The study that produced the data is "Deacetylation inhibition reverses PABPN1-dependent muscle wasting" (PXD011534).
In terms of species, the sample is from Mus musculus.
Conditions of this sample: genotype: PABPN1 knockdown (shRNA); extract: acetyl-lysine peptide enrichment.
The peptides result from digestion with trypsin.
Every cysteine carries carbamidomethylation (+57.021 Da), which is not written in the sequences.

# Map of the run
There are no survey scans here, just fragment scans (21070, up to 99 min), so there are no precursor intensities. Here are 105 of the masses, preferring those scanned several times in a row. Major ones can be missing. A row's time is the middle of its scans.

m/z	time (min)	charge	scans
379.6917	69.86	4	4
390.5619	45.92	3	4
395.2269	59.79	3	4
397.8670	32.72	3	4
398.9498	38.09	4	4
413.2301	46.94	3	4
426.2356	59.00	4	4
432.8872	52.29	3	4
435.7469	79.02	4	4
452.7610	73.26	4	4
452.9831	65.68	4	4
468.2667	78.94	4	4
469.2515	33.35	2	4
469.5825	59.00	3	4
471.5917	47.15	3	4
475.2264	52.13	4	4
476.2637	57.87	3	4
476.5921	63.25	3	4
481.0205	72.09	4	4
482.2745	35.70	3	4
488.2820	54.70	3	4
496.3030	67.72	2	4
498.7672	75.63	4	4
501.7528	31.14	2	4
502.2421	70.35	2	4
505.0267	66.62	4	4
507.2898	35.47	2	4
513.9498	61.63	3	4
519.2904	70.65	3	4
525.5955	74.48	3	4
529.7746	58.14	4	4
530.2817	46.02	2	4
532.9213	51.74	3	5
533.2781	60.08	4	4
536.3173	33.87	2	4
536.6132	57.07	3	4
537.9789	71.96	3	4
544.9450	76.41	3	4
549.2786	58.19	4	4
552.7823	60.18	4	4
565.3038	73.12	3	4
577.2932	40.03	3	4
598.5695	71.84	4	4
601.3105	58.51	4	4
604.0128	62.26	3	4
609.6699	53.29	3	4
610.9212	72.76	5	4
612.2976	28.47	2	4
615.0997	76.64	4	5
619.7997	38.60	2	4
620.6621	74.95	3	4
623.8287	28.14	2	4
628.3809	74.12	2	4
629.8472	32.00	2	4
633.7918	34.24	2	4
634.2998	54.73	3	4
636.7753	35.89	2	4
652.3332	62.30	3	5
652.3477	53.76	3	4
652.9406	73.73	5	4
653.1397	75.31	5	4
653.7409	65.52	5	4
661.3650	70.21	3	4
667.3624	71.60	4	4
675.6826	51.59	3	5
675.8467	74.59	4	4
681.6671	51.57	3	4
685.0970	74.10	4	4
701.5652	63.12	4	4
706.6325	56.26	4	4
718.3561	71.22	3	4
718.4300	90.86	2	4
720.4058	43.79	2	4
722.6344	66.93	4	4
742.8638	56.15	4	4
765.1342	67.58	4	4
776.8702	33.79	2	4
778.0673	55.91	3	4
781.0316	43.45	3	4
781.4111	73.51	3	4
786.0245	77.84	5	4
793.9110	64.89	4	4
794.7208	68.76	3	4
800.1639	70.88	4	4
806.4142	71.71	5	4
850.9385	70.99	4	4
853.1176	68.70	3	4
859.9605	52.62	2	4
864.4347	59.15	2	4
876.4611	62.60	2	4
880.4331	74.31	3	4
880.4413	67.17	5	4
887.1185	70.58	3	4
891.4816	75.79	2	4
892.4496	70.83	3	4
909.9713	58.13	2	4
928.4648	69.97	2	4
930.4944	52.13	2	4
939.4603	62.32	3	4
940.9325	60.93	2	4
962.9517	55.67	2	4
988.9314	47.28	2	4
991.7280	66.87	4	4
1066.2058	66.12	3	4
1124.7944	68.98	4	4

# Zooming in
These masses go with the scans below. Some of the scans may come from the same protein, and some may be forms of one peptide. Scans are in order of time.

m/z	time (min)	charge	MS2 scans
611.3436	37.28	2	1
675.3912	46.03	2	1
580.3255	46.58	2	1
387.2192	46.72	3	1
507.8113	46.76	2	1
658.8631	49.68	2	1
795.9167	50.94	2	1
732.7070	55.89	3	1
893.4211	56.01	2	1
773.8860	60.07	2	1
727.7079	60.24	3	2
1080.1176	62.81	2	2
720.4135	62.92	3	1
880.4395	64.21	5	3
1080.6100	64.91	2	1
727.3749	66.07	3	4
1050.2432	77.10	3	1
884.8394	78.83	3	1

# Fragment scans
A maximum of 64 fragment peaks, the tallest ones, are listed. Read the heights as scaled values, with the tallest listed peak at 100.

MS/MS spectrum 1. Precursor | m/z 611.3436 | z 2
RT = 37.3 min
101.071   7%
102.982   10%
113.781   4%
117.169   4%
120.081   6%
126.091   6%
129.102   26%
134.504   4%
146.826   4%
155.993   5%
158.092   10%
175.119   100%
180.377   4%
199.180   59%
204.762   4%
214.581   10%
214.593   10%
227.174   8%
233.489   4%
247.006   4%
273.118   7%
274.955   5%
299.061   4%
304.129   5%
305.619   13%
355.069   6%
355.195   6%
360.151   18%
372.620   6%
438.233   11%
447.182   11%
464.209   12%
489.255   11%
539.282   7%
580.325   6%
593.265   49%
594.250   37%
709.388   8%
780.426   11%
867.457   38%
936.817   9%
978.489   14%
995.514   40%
Matched peaks:
438.233 y4
539.282 y5 +T
709.388 y6 +K[+42.0106]
355.195 y6²⁺
780.426 y7 +A
867.457 y8 +S
995.514 y9 +Q
227.174 b2 +II
129.102 y1-H2O
978.489 y9-NH3
489.255 y9-H2O²⁺
199.180 a2
101.071 imm. Q
120.081 imm. F
126.091 imm. K(ac)-NH3
Putative peptide: IIQSAK[+42.0106]TGSFK
Conf.: very strong, 99%

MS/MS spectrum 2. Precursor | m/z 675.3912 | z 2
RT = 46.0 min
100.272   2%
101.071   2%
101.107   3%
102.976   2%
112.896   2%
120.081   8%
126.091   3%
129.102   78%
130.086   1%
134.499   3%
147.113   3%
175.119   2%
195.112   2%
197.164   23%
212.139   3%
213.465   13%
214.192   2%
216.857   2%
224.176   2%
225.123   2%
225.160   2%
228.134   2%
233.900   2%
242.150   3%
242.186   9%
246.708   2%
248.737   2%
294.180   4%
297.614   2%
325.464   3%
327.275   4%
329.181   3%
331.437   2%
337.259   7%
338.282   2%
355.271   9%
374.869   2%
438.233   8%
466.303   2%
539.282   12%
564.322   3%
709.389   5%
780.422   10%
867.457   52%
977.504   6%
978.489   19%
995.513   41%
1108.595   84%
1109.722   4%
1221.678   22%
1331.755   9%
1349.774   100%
Compared with scan 1, this peptide measures about 128.10 Da heavier. Shared peaks include scan 1's y4, y5, y6, y7, y8 and y9. Moved by the same mass: that scan's b2 to 355.271 (b3 here).
Matched peaks:
147.113 y1 +K
294.180 y2 +F
438.233 y4 +GS
539.282 y5 +T
709.389 y6 +K[+42.0106]
780.422 y7 +A
867.457 y8 +S
995.513 y9 +Q
1108.595 y10 +I
1221.678 y11 +I
242.186 b2 +KI
355.271 b3 +I
129.102 y1-H2O
130.086 y1-NH3
977.504 y9-H2O
978.489 y9-NH3
224.176 b2-H2O
225.160 b2-NH3
337.259 b3-H2O
466.303 b4-NH3
101.107 a1
214.192 a2
327.275 a3
1349.774 prec
242.150 internal IQ
329.181 internal IQS
101.071 imm. Q
120.081 imm. F
126.091 imm. K(ac)-NH3
Putative peptide: KIIQSAK[+42.0106]TGSFK
Conf.: very strong, 99%

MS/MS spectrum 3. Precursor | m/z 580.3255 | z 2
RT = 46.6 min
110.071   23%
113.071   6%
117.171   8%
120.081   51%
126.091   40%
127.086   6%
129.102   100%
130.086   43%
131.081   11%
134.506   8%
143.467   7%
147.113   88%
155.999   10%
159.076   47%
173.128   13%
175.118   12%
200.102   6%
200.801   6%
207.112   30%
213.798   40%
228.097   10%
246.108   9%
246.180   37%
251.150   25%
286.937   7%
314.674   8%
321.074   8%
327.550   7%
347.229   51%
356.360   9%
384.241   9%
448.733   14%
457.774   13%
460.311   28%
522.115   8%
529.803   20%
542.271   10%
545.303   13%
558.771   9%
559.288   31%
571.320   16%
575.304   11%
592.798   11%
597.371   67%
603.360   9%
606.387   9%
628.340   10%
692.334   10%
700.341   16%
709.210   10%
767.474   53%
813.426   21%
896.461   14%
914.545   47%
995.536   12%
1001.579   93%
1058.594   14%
Matched peaks:
147.113 y1 +K
246.180 y2 +V
347.229 y3 +T
460.311 y4 +L
597.371 y5 +H
767.474 y6 +K[+42.0106]
384.241 y6²⁺
914.545 y7 +F
457.774 y7²⁺
1001.579 y8 +S
1058.594 y9 +G
529.803 y9²⁺
159.076 b2 +TG
246.108 b3 +S
700.341 b6 +FK[+42.0106]H
813.426 b7 +L
129.102 y1-H2O
130.086 y1-NH3
228.097 b3-H2O
896.461 b8-H2O
448.733 b8-H2O²⁺
995.536 b9-H2O
131.081 a2
571.320 prec-H2O²⁺
251.150 internal HL
542.271 internal SFK[+42.0106]H
110.071 imm. H
120.081 imm. F
126.091 imm. K(ac)-NH3
Putative peptide: TGSFK[+42.0106]HLTVK
Conf.: very strong, 99%

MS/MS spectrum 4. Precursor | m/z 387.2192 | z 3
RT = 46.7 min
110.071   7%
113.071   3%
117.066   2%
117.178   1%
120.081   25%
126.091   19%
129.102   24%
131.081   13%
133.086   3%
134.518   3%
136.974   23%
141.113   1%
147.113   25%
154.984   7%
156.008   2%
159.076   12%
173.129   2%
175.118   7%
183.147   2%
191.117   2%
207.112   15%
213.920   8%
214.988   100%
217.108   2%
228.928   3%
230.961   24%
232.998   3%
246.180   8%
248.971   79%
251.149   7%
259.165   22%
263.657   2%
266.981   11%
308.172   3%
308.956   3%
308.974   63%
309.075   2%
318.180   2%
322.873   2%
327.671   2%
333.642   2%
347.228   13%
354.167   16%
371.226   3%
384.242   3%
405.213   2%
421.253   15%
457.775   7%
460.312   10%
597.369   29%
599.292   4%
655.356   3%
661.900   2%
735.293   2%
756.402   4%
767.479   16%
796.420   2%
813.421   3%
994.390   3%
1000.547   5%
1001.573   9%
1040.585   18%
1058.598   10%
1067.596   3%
Same neutral mass as scan 3, in a different charge state and at about the same time. The peaks in common include scan 3's y3, y4, y5, y6, y6²⁺, y7²⁺, y8 and y9.
Matched peaks:
147.113 y1 +K
246.180 y2 +V
347.228 y3 +T
460.312 y4 +L
597.369 y5 +H
767.479 y6 +K[+42.0106]
384.242 y6²⁺
457.775 y7²⁺ +F
1001.573 y8 +S
1058.598 y9 +G
159.076 b2 +TG
813.421 b7
129.102 y1-H2O
1040.585 y9-H2O
131.081 a2
405.213 internal SFK[+42.0106]
421.253 internal K[+42.0106]HL
110.071 imm. H
120.081 imm. F
126.091 imm. K(ac)-NH3
Putative peptide: TGSFK[+42.0106]HLTVK
Conf.: very strong, 99%

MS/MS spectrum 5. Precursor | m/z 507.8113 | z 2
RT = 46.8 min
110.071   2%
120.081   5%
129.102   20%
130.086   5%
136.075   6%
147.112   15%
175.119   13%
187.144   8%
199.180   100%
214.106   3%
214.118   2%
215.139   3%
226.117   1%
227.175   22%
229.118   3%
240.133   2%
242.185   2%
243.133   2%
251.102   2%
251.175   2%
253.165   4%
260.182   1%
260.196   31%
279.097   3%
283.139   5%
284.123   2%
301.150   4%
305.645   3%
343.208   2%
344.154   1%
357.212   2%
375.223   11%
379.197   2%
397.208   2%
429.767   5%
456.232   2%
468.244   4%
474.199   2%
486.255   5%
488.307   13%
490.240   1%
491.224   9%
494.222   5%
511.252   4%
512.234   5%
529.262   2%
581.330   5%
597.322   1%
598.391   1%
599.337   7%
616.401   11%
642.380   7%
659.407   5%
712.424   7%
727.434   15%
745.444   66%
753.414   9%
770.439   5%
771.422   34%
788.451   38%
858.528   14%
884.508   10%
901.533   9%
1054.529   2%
Matched peaks:
147.112 y1 +K
260.196 y2 +I
375.223 y3 +D
488.307 y4 +L
659.407 y5 +K[+43.0058]
788.451 y6 +E
901.533 y7 +I
227.175 b2 +LI
129.102 y1-H2O
130.086 y1-NH3
242.185 y2-H2O
357.212 y3-H2O
642.380 y5-NH3
770.439 y6-H2O
771.422 y6-NH3
884.508 y7-NH3
199.180 a2
215.139 internal IE-CO
229.118 internal LD
243.133 internal IE
283.139 internal EK[+43.0058]-H2O
301.150 internal EK[+43.0058]
529.262 internal EK[+43.0058]LD
Putative peptide: LIEK[+43.0058]LDIK
Conf.: strong, 90%

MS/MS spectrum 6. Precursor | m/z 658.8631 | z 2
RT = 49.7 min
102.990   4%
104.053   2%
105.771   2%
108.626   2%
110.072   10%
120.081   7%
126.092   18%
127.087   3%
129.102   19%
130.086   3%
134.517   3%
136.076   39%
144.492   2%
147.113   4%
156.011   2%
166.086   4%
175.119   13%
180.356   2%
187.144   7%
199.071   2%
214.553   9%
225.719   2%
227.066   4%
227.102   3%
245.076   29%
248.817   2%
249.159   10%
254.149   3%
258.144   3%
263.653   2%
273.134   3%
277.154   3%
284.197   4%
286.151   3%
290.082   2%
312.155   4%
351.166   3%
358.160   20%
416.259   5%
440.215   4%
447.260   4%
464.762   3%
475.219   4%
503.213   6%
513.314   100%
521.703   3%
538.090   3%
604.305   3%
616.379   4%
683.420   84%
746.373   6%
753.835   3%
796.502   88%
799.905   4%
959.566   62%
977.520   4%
Matched peaks:
175.119 y1 +R
416.259 y3 +IQ
513.314 y4 +P
683.420 y5 +K[+42.0106]
796.502 y6 +L
959.566 y7 +Y
245.076 b2 +ED
358.160 b3 +L
286.151 y2-NH3
227.066 b2-H2O
503.213 b4-H2O
249.159 internal LY-CO
277.154 internal LY
284.197 internal LK[+42.0106]
447.260 internal YLK[+42.0106]
126.092 imm. K(ac)-NH3
136.076 imm. Y
Putative peptide: EDLYLK[+42.0106]PIQR
Conf.: very strong, 99%

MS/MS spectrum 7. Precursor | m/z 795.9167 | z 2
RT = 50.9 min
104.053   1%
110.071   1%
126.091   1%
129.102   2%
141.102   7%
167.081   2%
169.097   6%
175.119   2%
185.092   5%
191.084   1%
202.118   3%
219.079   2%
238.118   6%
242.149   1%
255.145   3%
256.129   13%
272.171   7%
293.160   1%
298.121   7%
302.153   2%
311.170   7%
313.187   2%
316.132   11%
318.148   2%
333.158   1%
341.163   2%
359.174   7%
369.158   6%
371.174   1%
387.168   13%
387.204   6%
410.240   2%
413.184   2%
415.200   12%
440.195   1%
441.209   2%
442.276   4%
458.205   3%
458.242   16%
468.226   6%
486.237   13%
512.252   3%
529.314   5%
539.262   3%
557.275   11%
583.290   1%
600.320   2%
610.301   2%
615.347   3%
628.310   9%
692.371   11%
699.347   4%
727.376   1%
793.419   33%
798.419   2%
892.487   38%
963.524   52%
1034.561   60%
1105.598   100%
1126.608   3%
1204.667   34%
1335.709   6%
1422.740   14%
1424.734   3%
Matched peaks:
175.119 y1 +R
272.171 y2 +P
442.276 y3 +K[+42.0106]
692.371 y5 +YS
793.419 y6 +T
892.487 y7 +V
963.524 y8 +A
1034.561 y9 +A
1105.598 y10 +A
1204.667 y11 +V
1335.709 y12 +M
1422.740 y13 +S
169.097 b2 +AP
256.129 b3 +S
387.168 b4 +M
486.237 b5 +V
557.275 b6 +A
628.310 b7 +A
699.347 b8 +A
798.419 b9 +V
255.145 y2-NH3
238.118 b3-H2O
369.158 b4-H2O
468.226 b5-H2O
539.262 b6-H2O
610.301 b7-H2O
141.102 a2
359.174 a4
458.242 a5
600.320 a7
167.081 internal PS-H2O
185.092 internal PS
191.084 internal SM-CO
219.079 internal SM
242.149 internal VAA
298.121 internal PSM-H2O
302.153 internal MVA
313.187 internal VAAA
316.132 internal PSM
318.148 internal SMV
415.200 internal PSMV
104.053 imm. M
126.091 imm. K(ac)-NH3
Putative peptide: APSMVAAAVTYSK[+42.0106]PR
Conf.: very strong, 99%

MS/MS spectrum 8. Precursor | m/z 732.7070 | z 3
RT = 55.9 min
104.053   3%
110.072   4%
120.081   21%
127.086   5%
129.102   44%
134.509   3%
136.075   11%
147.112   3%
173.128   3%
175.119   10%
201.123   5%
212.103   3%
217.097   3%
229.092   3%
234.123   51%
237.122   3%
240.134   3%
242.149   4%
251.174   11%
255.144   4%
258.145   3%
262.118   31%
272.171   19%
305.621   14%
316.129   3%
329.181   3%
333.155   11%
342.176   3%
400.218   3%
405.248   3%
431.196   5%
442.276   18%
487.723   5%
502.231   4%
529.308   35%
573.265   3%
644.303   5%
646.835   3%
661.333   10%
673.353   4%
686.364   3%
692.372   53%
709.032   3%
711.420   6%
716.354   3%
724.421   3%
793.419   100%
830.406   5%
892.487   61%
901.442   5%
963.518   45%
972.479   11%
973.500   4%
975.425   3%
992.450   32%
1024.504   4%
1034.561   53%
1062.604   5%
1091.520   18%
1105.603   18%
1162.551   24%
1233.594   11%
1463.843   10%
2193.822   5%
Relative to scan 7, this peptide measures about 605.28 Da heavier. Shared peaks include that scan's y2, y3, y5, y6, y7, y8, y9 and y10. Moved by the same mass: scan 7's b4 to 992.450 (b9 here), b5 to 1091.520 (b10 here), b6 to 1162.551 (b11 here), b7 to 1233.594 (b12 here).
Matched peaks:
175.119 y1 +R
272.171 y2 +P
442.276 y3 +K[+42.0106]
529.308 y4 +S
692.372 y5 +Y
793.419 y6 +T
892.487 y7 +V
963.518 y8 +A
1034.561 y9 +A
1105.603 y10 +A
262.118 b2 +NF
333.155 b3 +A
661.333 b6 +EKA
992.450 b9 +PSM[+15.9949]
1091.520 b10 +V
1162.551 b11 +A
1233.594 b12 +A
255.144 y2-NH3
316.129 b3-NH3
573.265 b5-NH3
644.303 b6-NH3
975.425 b9-NH3
487.723 b9-H2O²⁺
234.123 a2
173.128 internal VT-CO
201.123 internal VT
240.134 internal EK-H2O
242.149 internal VAA
258.145 internal EK
329.181 internal AEK
400.218 internal AEKA
431.196 internal PSM[+15.9949]V
502.231 internal PSM[+15.9949]VA
104.053 imm. M
120.081 imm. F
136.075 imm. Y
Putative peptide: NFAEKAPSM[+15.9949]VAAAVTYSK[+42.0106]PR
Conf.: very strong, 98%

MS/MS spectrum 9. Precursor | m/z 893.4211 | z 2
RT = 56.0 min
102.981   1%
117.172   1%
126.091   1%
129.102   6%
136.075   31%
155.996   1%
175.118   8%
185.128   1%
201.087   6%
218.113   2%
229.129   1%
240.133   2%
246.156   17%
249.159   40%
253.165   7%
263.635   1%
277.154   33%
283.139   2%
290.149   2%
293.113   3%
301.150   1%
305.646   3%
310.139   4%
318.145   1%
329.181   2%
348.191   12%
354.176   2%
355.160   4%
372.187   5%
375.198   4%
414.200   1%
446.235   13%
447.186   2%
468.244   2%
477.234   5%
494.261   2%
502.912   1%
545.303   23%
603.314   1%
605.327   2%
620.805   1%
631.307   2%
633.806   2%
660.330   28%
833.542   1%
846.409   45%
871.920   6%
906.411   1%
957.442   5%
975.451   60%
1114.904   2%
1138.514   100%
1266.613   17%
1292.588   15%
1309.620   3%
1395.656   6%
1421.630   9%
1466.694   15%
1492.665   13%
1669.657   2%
Matched peaks:
175.118 y1 +R
246.156 y2 +A
375.198 y3 +E
446.235 y4 +A
545.303 y5 +V
660.330 y6 +D
846.409 y7 +W
975.451 y8 +E
1138.514 y9 +Y
277.154 b2 +YL
348.191 b3 +A
477.234 b4 +E
229.129 y2-NH3
957.442 y8-H2O
249.159 a2
185.128 internal LA
201.087 internal AE
293.113 internal YE
126.091 imm. K(ac)-NH3
136.075 imm. Y
Putative peptide: YLAEK[+42.0106]YEWDVAEAR via the M+1 peak
Conf.: very strong, 99%

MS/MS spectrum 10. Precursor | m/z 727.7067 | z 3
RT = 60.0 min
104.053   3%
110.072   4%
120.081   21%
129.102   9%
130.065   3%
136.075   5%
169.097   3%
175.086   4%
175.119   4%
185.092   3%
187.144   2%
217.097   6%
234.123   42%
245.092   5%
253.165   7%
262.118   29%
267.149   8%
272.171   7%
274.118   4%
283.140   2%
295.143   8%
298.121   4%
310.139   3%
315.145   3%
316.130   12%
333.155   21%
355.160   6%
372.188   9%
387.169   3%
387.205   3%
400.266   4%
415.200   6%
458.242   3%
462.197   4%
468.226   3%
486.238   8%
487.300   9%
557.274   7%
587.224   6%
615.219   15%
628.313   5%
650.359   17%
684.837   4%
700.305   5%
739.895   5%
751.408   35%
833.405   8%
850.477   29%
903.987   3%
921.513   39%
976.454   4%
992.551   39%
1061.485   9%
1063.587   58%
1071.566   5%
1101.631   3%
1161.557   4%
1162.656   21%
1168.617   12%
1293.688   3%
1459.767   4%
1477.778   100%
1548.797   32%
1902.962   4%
Compared with scan 8, this peptide measures about 15.00 Da lighter. Recurring here: scan 8's b2, b3, y1 and y2.
Matched peaks:
175.119 y1 +R
272.171 y2 +P
400.266 y3 +K
487.300 y4 +S
650.359 y5 +Y
751.408 y6 +T
850.477 y7 +V
921.513 y8 +A
992.551 y9 +A
1063.587 y10 +A
1162.656 y11 +V
1293.688 y12 +M
1477.778 y14 +PS
262.118 b2 +NF
333.155 b3 +A
462.197 b4 +E
1459.767 y14-H2O
1902.962 y18-NH3
245.092 b2-NH3
315.145 b3-H2O
316.130 b3-NH3
234.123 a2
169.097 internal AP
185.092 internal PS
372.188 internal AEK[+43.0058]
387.169 internal APSM
415.200 internal PSMV
486.238 internal PSMVA
557.274 internal PSMVAA
104.053 imm. M
120.081 imm. F
136.075 imm. Y
Putative peptide: NFAEK[+43.0058]APSMVAAAVTYSKPR
Conf.: strong, 90%

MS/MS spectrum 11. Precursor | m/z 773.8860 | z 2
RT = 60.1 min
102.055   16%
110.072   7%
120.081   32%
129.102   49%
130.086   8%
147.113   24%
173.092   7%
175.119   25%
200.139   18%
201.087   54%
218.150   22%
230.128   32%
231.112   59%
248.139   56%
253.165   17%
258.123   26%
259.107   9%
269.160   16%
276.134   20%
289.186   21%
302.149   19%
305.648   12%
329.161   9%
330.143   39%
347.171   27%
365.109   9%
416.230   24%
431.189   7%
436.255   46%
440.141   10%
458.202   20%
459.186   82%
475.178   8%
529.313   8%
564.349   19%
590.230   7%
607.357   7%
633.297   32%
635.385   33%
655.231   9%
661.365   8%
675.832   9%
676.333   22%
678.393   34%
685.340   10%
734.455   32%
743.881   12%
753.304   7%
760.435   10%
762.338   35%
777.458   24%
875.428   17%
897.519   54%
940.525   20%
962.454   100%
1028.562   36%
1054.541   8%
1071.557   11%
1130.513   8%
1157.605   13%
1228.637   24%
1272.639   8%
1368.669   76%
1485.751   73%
Matched peaks:
147.113 y1 +K
218.150 y2 +A
289.186 y3 +A
436.255 y4 +F
607.357 y5 +K[+43.0058]
678.393 y6 +A
777.458 y7 +V
940.525 y8 +Y
1071.557 y9 +M
276.134 b2 +QF
347.171 b3 +A
129.102 y1-H2O
130.086 y1-NH3
200.139 y2-H2O
661.365 y6-NH3
760.435 y7-NH3
1054.541 y9-NH3
258.123 b2-H2O
259.107 b2-NH3
329.161 b3-H2O
330.143 b3-NH3
458.202 b4-H2O
459.186 b4-NH3
590.230 b5-NH3
248.139 a2
102.055 imm. E
120.081 imm. F
Putative peptide: QFAEMYVAK[+43.0058]FAAK
Conf.: strong, 90%

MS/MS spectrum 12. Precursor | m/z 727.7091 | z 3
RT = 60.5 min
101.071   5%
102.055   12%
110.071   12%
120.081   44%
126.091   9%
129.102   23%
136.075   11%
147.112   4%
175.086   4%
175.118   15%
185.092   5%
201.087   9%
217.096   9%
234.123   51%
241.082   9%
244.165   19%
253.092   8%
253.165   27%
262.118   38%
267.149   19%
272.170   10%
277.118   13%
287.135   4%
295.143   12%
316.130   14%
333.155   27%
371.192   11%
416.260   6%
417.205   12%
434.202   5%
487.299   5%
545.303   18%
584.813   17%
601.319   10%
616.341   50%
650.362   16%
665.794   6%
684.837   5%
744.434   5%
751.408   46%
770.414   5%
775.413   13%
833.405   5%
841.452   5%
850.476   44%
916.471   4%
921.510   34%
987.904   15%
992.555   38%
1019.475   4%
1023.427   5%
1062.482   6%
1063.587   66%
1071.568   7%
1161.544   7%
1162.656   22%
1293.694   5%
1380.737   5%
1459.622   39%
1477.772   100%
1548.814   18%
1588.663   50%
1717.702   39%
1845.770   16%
Matched peaks:
175.118 y1 +R
272.170 y2 +P
487.299 y4 +SK
650.362 y5 +Y
751.408 y6 +T
850.476 y7 +V
921.510 y8 +A
992.555 y9 +A
1063.587 y10 +A
1162.656 y11 +V
1293.694 y12 +M
1380.737 y13 +S
1477.772 y14 +P
1548.814 y15 +A
262.118 b2 +NF
333.155 b3 +A
316.130 b3-NH3
234.123 a2
185.092 internal PS
201.087 internal AE
371.192 internal AEK[+42.0106]
102.055 imm. E
120.081 imm. F
126.091 imm. K(ac)-NH3
136.075 imm. Y
Putative peptide: NFAEK[+42.0106]APSMVAAAVTYSKPR via the M+1 peak
Conf.: very strong, 99%

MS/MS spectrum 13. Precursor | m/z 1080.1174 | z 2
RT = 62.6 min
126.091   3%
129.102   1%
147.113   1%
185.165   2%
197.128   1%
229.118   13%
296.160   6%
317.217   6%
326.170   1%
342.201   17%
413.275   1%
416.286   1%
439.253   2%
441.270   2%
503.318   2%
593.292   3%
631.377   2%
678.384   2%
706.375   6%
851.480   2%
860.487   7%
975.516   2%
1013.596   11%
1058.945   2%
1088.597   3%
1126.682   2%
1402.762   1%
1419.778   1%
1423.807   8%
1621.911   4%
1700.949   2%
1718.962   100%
Matched peaks:
147.113 y1 +K
317.217 y2 +K[+42.0106]
416.286 y3 +V
503.318 y4 +S
631.377 y5 +Q
1013.596 y9
1126.682 y10 +I
1423.807 y13 +PAE
1621.911 y15 +PT
1718.962 y16 +P
229.118 b2 +VE
342.201 b3 +L
441.270 b4 +V
129.102 y1-H2O
1700.949 y16-H2O
851.480 y16-NH3²⁺
413.275 a4
197.128 internal VP
296.160 internal PPT
439.253 internal ELVP
593.292 internal PPTPAE
126.091 imm. K(ac)-NH3
Putative peptide: VELVPPTPAEIPTAIQSVK[+42.0106]K
Conf.: very strong, 99%

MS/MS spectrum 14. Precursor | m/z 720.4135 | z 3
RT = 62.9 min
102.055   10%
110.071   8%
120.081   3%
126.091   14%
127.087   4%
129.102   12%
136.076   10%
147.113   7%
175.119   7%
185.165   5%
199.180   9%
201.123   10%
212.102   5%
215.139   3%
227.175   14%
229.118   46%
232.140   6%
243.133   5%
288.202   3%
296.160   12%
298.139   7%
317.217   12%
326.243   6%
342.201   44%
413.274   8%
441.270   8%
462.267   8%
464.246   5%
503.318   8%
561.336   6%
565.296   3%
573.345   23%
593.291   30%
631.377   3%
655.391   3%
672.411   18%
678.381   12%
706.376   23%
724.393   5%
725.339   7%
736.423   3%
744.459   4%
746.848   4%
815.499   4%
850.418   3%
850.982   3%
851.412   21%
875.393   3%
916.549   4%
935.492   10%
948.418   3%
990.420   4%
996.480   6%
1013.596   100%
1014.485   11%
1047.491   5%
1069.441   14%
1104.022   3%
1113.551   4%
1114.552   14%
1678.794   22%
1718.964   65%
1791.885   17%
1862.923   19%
Same neutral mass as scan 13, at another charge and at about the same time. Recurring here: scan 13's b3, b4, y1, y2, y4, y5, y9 and y16.
Matched peaks:
147.113 y1 +K
317.217 y2 +K[+42.0106]
503.318 y4 +SV
631.377 y5 +Q
744.459 y6 +I
815.499 y7 +A
916.549 y8 +T
1013.596 y9 +P
1718.964 y16
229.118 b2 +VE
342.201 b3 +L
441.270 b4 +V
736.423 b7 +PPT
129.102 y1-H2O
850.982 y16-H2O²⁺
201.123 a2
413.274 a4
215.139 internal EL-CO
243.133 internal EL
296.160 internal PPT
298.139 internal PAE
464.246 internal PPTPA
593.291 internal PPTPAE
102.055 imm. E
126.091 imm. K(ac)-NH3
Putative peptide: VELVPPTPAEIPTAIQSVK[+42.0106]K
Conf.: very strong, 98%

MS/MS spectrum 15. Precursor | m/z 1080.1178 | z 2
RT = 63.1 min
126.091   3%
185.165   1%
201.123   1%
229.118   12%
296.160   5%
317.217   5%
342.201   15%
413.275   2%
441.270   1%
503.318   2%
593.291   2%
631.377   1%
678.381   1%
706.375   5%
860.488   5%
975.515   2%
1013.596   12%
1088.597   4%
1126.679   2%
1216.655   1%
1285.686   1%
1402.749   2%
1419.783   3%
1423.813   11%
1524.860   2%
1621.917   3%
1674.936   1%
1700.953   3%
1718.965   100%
Same precursor as scan 13 and at about the same time. Recurring here: that scan's y2, y4, y5, y9, y10, y13, y15 and y16.
Matched peaks:
317.217 y2 +K[+42.0106]K
503.318 y4 +SV
631.377 y5 +Q
1013.596 y9
1126.679 y10 +I
1423.813 y13 +PAE
1524.860 y14 +T
1621.917 y15 +P
1718.965 y16 +P
229.118 b2 +VE
342.201 b3 +L
441.270 b4 +V
1700.953 y16-H2O
201.123 a2
413.275 a4
296.160 internal PPT
593.291 internal PPTPAE
126.091 imm. K(ac)-NH3
Putative peptide: VELVPPTPAEIPTAIQSVK[+42.0106]K
Conf.: strong, 95%

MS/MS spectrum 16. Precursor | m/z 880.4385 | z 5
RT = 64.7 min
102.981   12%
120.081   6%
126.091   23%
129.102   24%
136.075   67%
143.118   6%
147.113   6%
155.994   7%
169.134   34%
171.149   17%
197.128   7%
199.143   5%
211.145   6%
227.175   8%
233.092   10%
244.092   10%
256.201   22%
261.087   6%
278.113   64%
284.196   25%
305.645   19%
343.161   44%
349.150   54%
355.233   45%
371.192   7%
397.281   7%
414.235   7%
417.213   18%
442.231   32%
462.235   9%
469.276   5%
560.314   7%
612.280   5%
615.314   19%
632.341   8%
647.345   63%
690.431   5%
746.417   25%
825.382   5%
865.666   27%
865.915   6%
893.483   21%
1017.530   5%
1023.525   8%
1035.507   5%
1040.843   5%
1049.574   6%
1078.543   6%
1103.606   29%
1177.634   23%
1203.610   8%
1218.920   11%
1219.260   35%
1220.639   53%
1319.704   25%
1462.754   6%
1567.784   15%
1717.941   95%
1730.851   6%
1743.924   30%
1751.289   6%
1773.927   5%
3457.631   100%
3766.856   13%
Matched peaks: nothing assigned
Putative peptide: unknown

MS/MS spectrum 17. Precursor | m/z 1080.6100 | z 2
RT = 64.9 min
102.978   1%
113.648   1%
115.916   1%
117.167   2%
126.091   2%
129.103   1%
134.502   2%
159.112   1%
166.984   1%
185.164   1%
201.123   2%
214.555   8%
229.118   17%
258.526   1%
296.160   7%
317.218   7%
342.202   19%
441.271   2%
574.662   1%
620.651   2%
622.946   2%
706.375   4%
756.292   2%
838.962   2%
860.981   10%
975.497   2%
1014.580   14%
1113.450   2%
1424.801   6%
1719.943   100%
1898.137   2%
Matched peaks:
1014.580 y9
1424.801 y13
1719.943 y16 +PPT
229.118 b2 +VE
342.202 b3 +L
441.271 b4 +V
129.103 y1-H2O
201.123 a2
296.160 internal PPT
Putative peptide: VELVPPTPAEIPTAIQSVK[+43.0058]K
Conf.: very weak, 25%
Other contenders: VELVPPTPAEIPTAIQSVKK[+43.0058] [very weak, 10%]
Same sequence; the site is what is uncertain.

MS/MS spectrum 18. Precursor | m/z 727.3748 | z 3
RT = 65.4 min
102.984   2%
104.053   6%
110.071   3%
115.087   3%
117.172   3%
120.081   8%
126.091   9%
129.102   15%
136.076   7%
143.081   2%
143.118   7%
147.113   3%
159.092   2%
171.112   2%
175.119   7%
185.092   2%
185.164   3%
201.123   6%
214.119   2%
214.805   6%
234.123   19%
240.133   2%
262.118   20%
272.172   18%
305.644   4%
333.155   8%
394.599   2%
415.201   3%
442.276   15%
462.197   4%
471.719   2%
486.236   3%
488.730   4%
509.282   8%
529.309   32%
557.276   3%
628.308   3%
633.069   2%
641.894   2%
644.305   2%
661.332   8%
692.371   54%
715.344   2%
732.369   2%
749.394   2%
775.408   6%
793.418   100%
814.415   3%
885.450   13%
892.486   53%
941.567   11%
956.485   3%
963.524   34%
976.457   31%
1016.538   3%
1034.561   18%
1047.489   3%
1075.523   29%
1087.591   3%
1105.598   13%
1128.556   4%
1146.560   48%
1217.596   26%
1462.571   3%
Relative to scan 8, this peptide measures about 16.00 Da lighter. Shared peaks include scan 8's y3, y4, y5, y6, y7, y8, y9 and y10. Shifted by that mass: scan 8's b9 to 976.457, b10 to 1075.523, b11 to 1146.560, b12 to 1217.596.
Matched peaks:
175.119 y1 +R
272.172 y2 +P
442.276 y3 +K[+42.0106]
529.309 y4 +S
692.371 y5 +Y
793.418 y6 +T
892.486 y7 +V
963.524 y8 +A
1034.561 y9 +A
1105.598 y10 +A
262.118 b2 +NF
333.155 b3 +A
462.197 b4 +E
661.332 b6 +KA
976.457 b9 +PSM
488.730 b9²⁺
1075.523 b10 +V
1146.560 b11 +A
1217.596 b12 +A
775.408 y6-H2O
1087.591 y10-H2O
644.305 b6-NH3
1128.556 b11-H2O
234.123 a2
115.087 internal AA-CO
143.081 internal AA
171.112 internal VA
185.092 internal PS
201.123 internal VT
214.119 internal AAA
415.201 internal PSMV
486.236 internal PSMVA
557.276 internal PSMVAA
104.053 imm. M
120.081 imm. F
126.091 imm. K(ac)-NH3
136.076 imm. Y
143.118 imm. K(ac)
Putative peptide: NFAEKAPSMVAAAVTYSK[+42.0106]PR
Conf.: very strong, 99%

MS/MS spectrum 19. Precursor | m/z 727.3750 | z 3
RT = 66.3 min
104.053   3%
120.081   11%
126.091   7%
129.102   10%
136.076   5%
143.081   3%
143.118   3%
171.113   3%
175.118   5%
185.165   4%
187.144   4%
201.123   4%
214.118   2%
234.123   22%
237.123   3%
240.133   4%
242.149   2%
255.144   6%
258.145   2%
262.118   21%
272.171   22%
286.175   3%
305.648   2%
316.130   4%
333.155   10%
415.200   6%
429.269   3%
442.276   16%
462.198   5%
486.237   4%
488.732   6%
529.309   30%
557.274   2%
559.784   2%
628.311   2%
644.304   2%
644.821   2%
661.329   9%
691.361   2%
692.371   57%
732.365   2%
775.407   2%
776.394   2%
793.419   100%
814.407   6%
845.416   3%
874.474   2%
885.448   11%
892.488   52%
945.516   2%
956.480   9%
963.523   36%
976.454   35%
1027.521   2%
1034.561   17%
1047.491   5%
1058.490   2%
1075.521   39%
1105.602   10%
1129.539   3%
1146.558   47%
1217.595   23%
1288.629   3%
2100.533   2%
The same precursor as scan 18. Recurring here: that scan's y3, y4, y5, y6, y7, y8, y9 and y10.
Matched peaks:
175.118 y1 +R
272.171 y2 +P
442.276 y3 +K[+42.0106]
529.309 y4 +S
692.371 y5 +Y
793.419 y6 +T
892.488 y7 +V
963.523 y8 +A
1034.561 y9 +A
1105.602 y10 +A
262.118 b2 +NF
333.155 b3 +A
462.198 b4 +E
661.329 b6 +KA
845.416 b8 +PS
976.454 b9 +M
488.732 b9²⁺
1075.521 b10 +V
1146.558 b11 +A
1217.595 b12 +A
1288.629 b13 +A
644.821 b13²⁺
255.144 y2-NH3
775.407 y6-H2O
776.394 y6-NH3
874.474 y7-H2O
945.516 y8-H2O
316.130 b3-NH3
644.304 b6-NH3
1058.490 b10-NH3
1129.539 b11-NH3
234.123 a2
143.081 internal AA
171.113 internal VA
201.123 internal VT
214.118 internal AAA
240.133 internal EK-H2O
242.149 internal VAA
258.145 internal EK
415.200 internal PSMV
486.237 internal PSMVA
557.274 internal PSMVAA
104.053 imm. M
120.081 imm. F
126.091 imm. K(ac)-NH3
136.076 imm. Y
143.118 imm. K(ac)
Putative peptide: NFAEKAPSMVAAAVTYSK[+42.0106]PR
Conf.: very strong, 99%

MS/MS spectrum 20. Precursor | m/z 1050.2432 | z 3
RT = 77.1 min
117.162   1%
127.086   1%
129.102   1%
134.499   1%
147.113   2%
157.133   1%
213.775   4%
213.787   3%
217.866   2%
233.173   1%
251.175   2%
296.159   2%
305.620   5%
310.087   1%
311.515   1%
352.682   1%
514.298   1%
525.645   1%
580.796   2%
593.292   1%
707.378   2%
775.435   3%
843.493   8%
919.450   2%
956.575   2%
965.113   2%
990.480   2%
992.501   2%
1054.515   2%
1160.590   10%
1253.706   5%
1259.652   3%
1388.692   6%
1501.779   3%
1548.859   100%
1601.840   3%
Matched peaks:
147.113 y1 +K
843.493 y8
956.575 y9 +I
1253.706 y12 +PAE
1548.859 y15 +PPT
919.450 b7
990.480 b8 +A
1160.590 b9 +K[+42.0106]
580.796 b9²⁺
1259.652 b10 +V
1388.692 b11 +E
1501.779 b12 +L
129.102 y1-H2O
157.133 a2
296.159 internal PPT
593.292 internal PPTPAE
Putative peptide: LATFWHYAK[+42.0106]VELVPPTPAEIPTAIQSVK
Conf.: strong, 90%

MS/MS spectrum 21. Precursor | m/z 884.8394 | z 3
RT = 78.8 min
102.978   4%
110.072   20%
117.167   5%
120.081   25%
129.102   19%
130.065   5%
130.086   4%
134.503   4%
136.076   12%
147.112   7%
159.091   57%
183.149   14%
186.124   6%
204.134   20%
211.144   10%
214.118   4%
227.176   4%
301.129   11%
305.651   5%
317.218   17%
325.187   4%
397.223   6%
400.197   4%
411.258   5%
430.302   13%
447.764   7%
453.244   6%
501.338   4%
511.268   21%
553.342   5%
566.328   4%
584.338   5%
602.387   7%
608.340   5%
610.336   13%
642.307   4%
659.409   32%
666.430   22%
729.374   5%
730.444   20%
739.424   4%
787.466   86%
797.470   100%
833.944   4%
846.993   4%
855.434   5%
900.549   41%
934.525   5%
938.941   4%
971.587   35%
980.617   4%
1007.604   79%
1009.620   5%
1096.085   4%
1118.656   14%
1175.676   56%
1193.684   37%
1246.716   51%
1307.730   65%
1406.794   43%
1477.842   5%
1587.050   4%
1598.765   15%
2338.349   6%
Matched peaks:
147.112 y1 +K
204.134 y2 +G
317.218 y3 +L
430.302 y4 +L
501.338 y5 +A
602.387 y6 +T
659.409 y7 +G
730.444 y8 +A
787.466 y9 +G
900.549 y10 +L
971.587 y11 +A
1118.656 y12 +F
1175.676 y13 +G
1246.716 y14 +A
553.342 b5
666.430 b6 +L
797.470 b7 +M
447.764 b8²⁺ +P
1007.604 b9 +L
1193.684 b10 +W
1307.730 b11 +N
1406.794 b12 +V
1477.842 b13 +A
739.424 b13²⁺
129.102 y1-H2O
130.086 y1-NH3
186.124 y2-H2O
120.081 b2-NH3²⁺
183.149 internal PL-CO
211.144 internal PL
214.118 internal NV
227.176 internal LL
301.129 internal WN
397.223 internal PLW
400.197 internal WNV
411.258 internal PTVL
511.268 internal PLWN
610.336 internal PLWNV
159.091 imm. W
Putative peptide: VRPTVLMPLWNVAGFALGAGTALLGK
Conf.: very strong, 99%

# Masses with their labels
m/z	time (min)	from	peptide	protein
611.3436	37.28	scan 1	IIQSAK[+42.0106]TGSFK	Atp5mg
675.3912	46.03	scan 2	KIIQSAK[+42.0106]TGSFK	Atp5mg
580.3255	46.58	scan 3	TGSFK[+42.0106]HLTVK	Atp5mg
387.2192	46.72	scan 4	TGSFK[+42.0106]HLTVK	Atp5mg
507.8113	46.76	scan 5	LIEK[+43.0058]LDIK	Eef2
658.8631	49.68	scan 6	EDLYLK[+42.0106]PIQR	Eef2
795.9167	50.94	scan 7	APSMVAAAVTYSK[+42.0106]PR	Atp5mg
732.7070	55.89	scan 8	NFAEKAPSM[+15.9949]VAAAVTYSK[+42.0106]PR	Atp5mg
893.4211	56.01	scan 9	YLAEK[+42.0106]YEWDVAEAR via the M+1 peak	Eef2
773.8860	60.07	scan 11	QFAEMYVAK[+43.0058]FAAK	Eef2
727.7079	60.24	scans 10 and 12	NFAEK[+42.0106]APSMVAAAVTYSKPR via the M+1 peak	Atp5mg
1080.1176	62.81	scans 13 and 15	VELVPPTPAEIPTAIQSVK[+42.0106]K	Atp5mg
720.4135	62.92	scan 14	VELVPPTPAEIPTAIQSVK[+42.0106]K	Atp5mg
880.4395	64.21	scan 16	unlabelled	-
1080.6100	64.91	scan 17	VELVPPTPAEIPTAIQSVK[+43.0058]K (only a guess)	Atp5mg, if the peptide is right
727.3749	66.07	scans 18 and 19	NFAEKAPSMVAAAVTYSK[+42.0106]PR	Atp5mg
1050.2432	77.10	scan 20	LATFWHYAK[+42.0106]VELVPPTPAEIPTAIQSVK	Atp5mg
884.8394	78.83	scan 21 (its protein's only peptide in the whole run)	VRPTVLMPLWNVAGFALGAGTALLGK	Coq7 (rests on one peptide)

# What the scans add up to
- Scans 1, 2, 3, 4, 7, 8, 10, 12, 13, 14, 15, 18, 19 and 20: 7 peptides of ATP synthase F(0) complex subunit g, mitochondrial (Atp5mg, Q9CPQ8). These scans cover residues 7-71 of its 103 residues. Scan 17 may belong here too.
- Scans 5, 6, 9 and 11: 4 peptides of Elongation factor 2 (Eef2, P58252). These scans cover residues 227-239, 315-322, 440-449 and 634-647 of its 858 residues.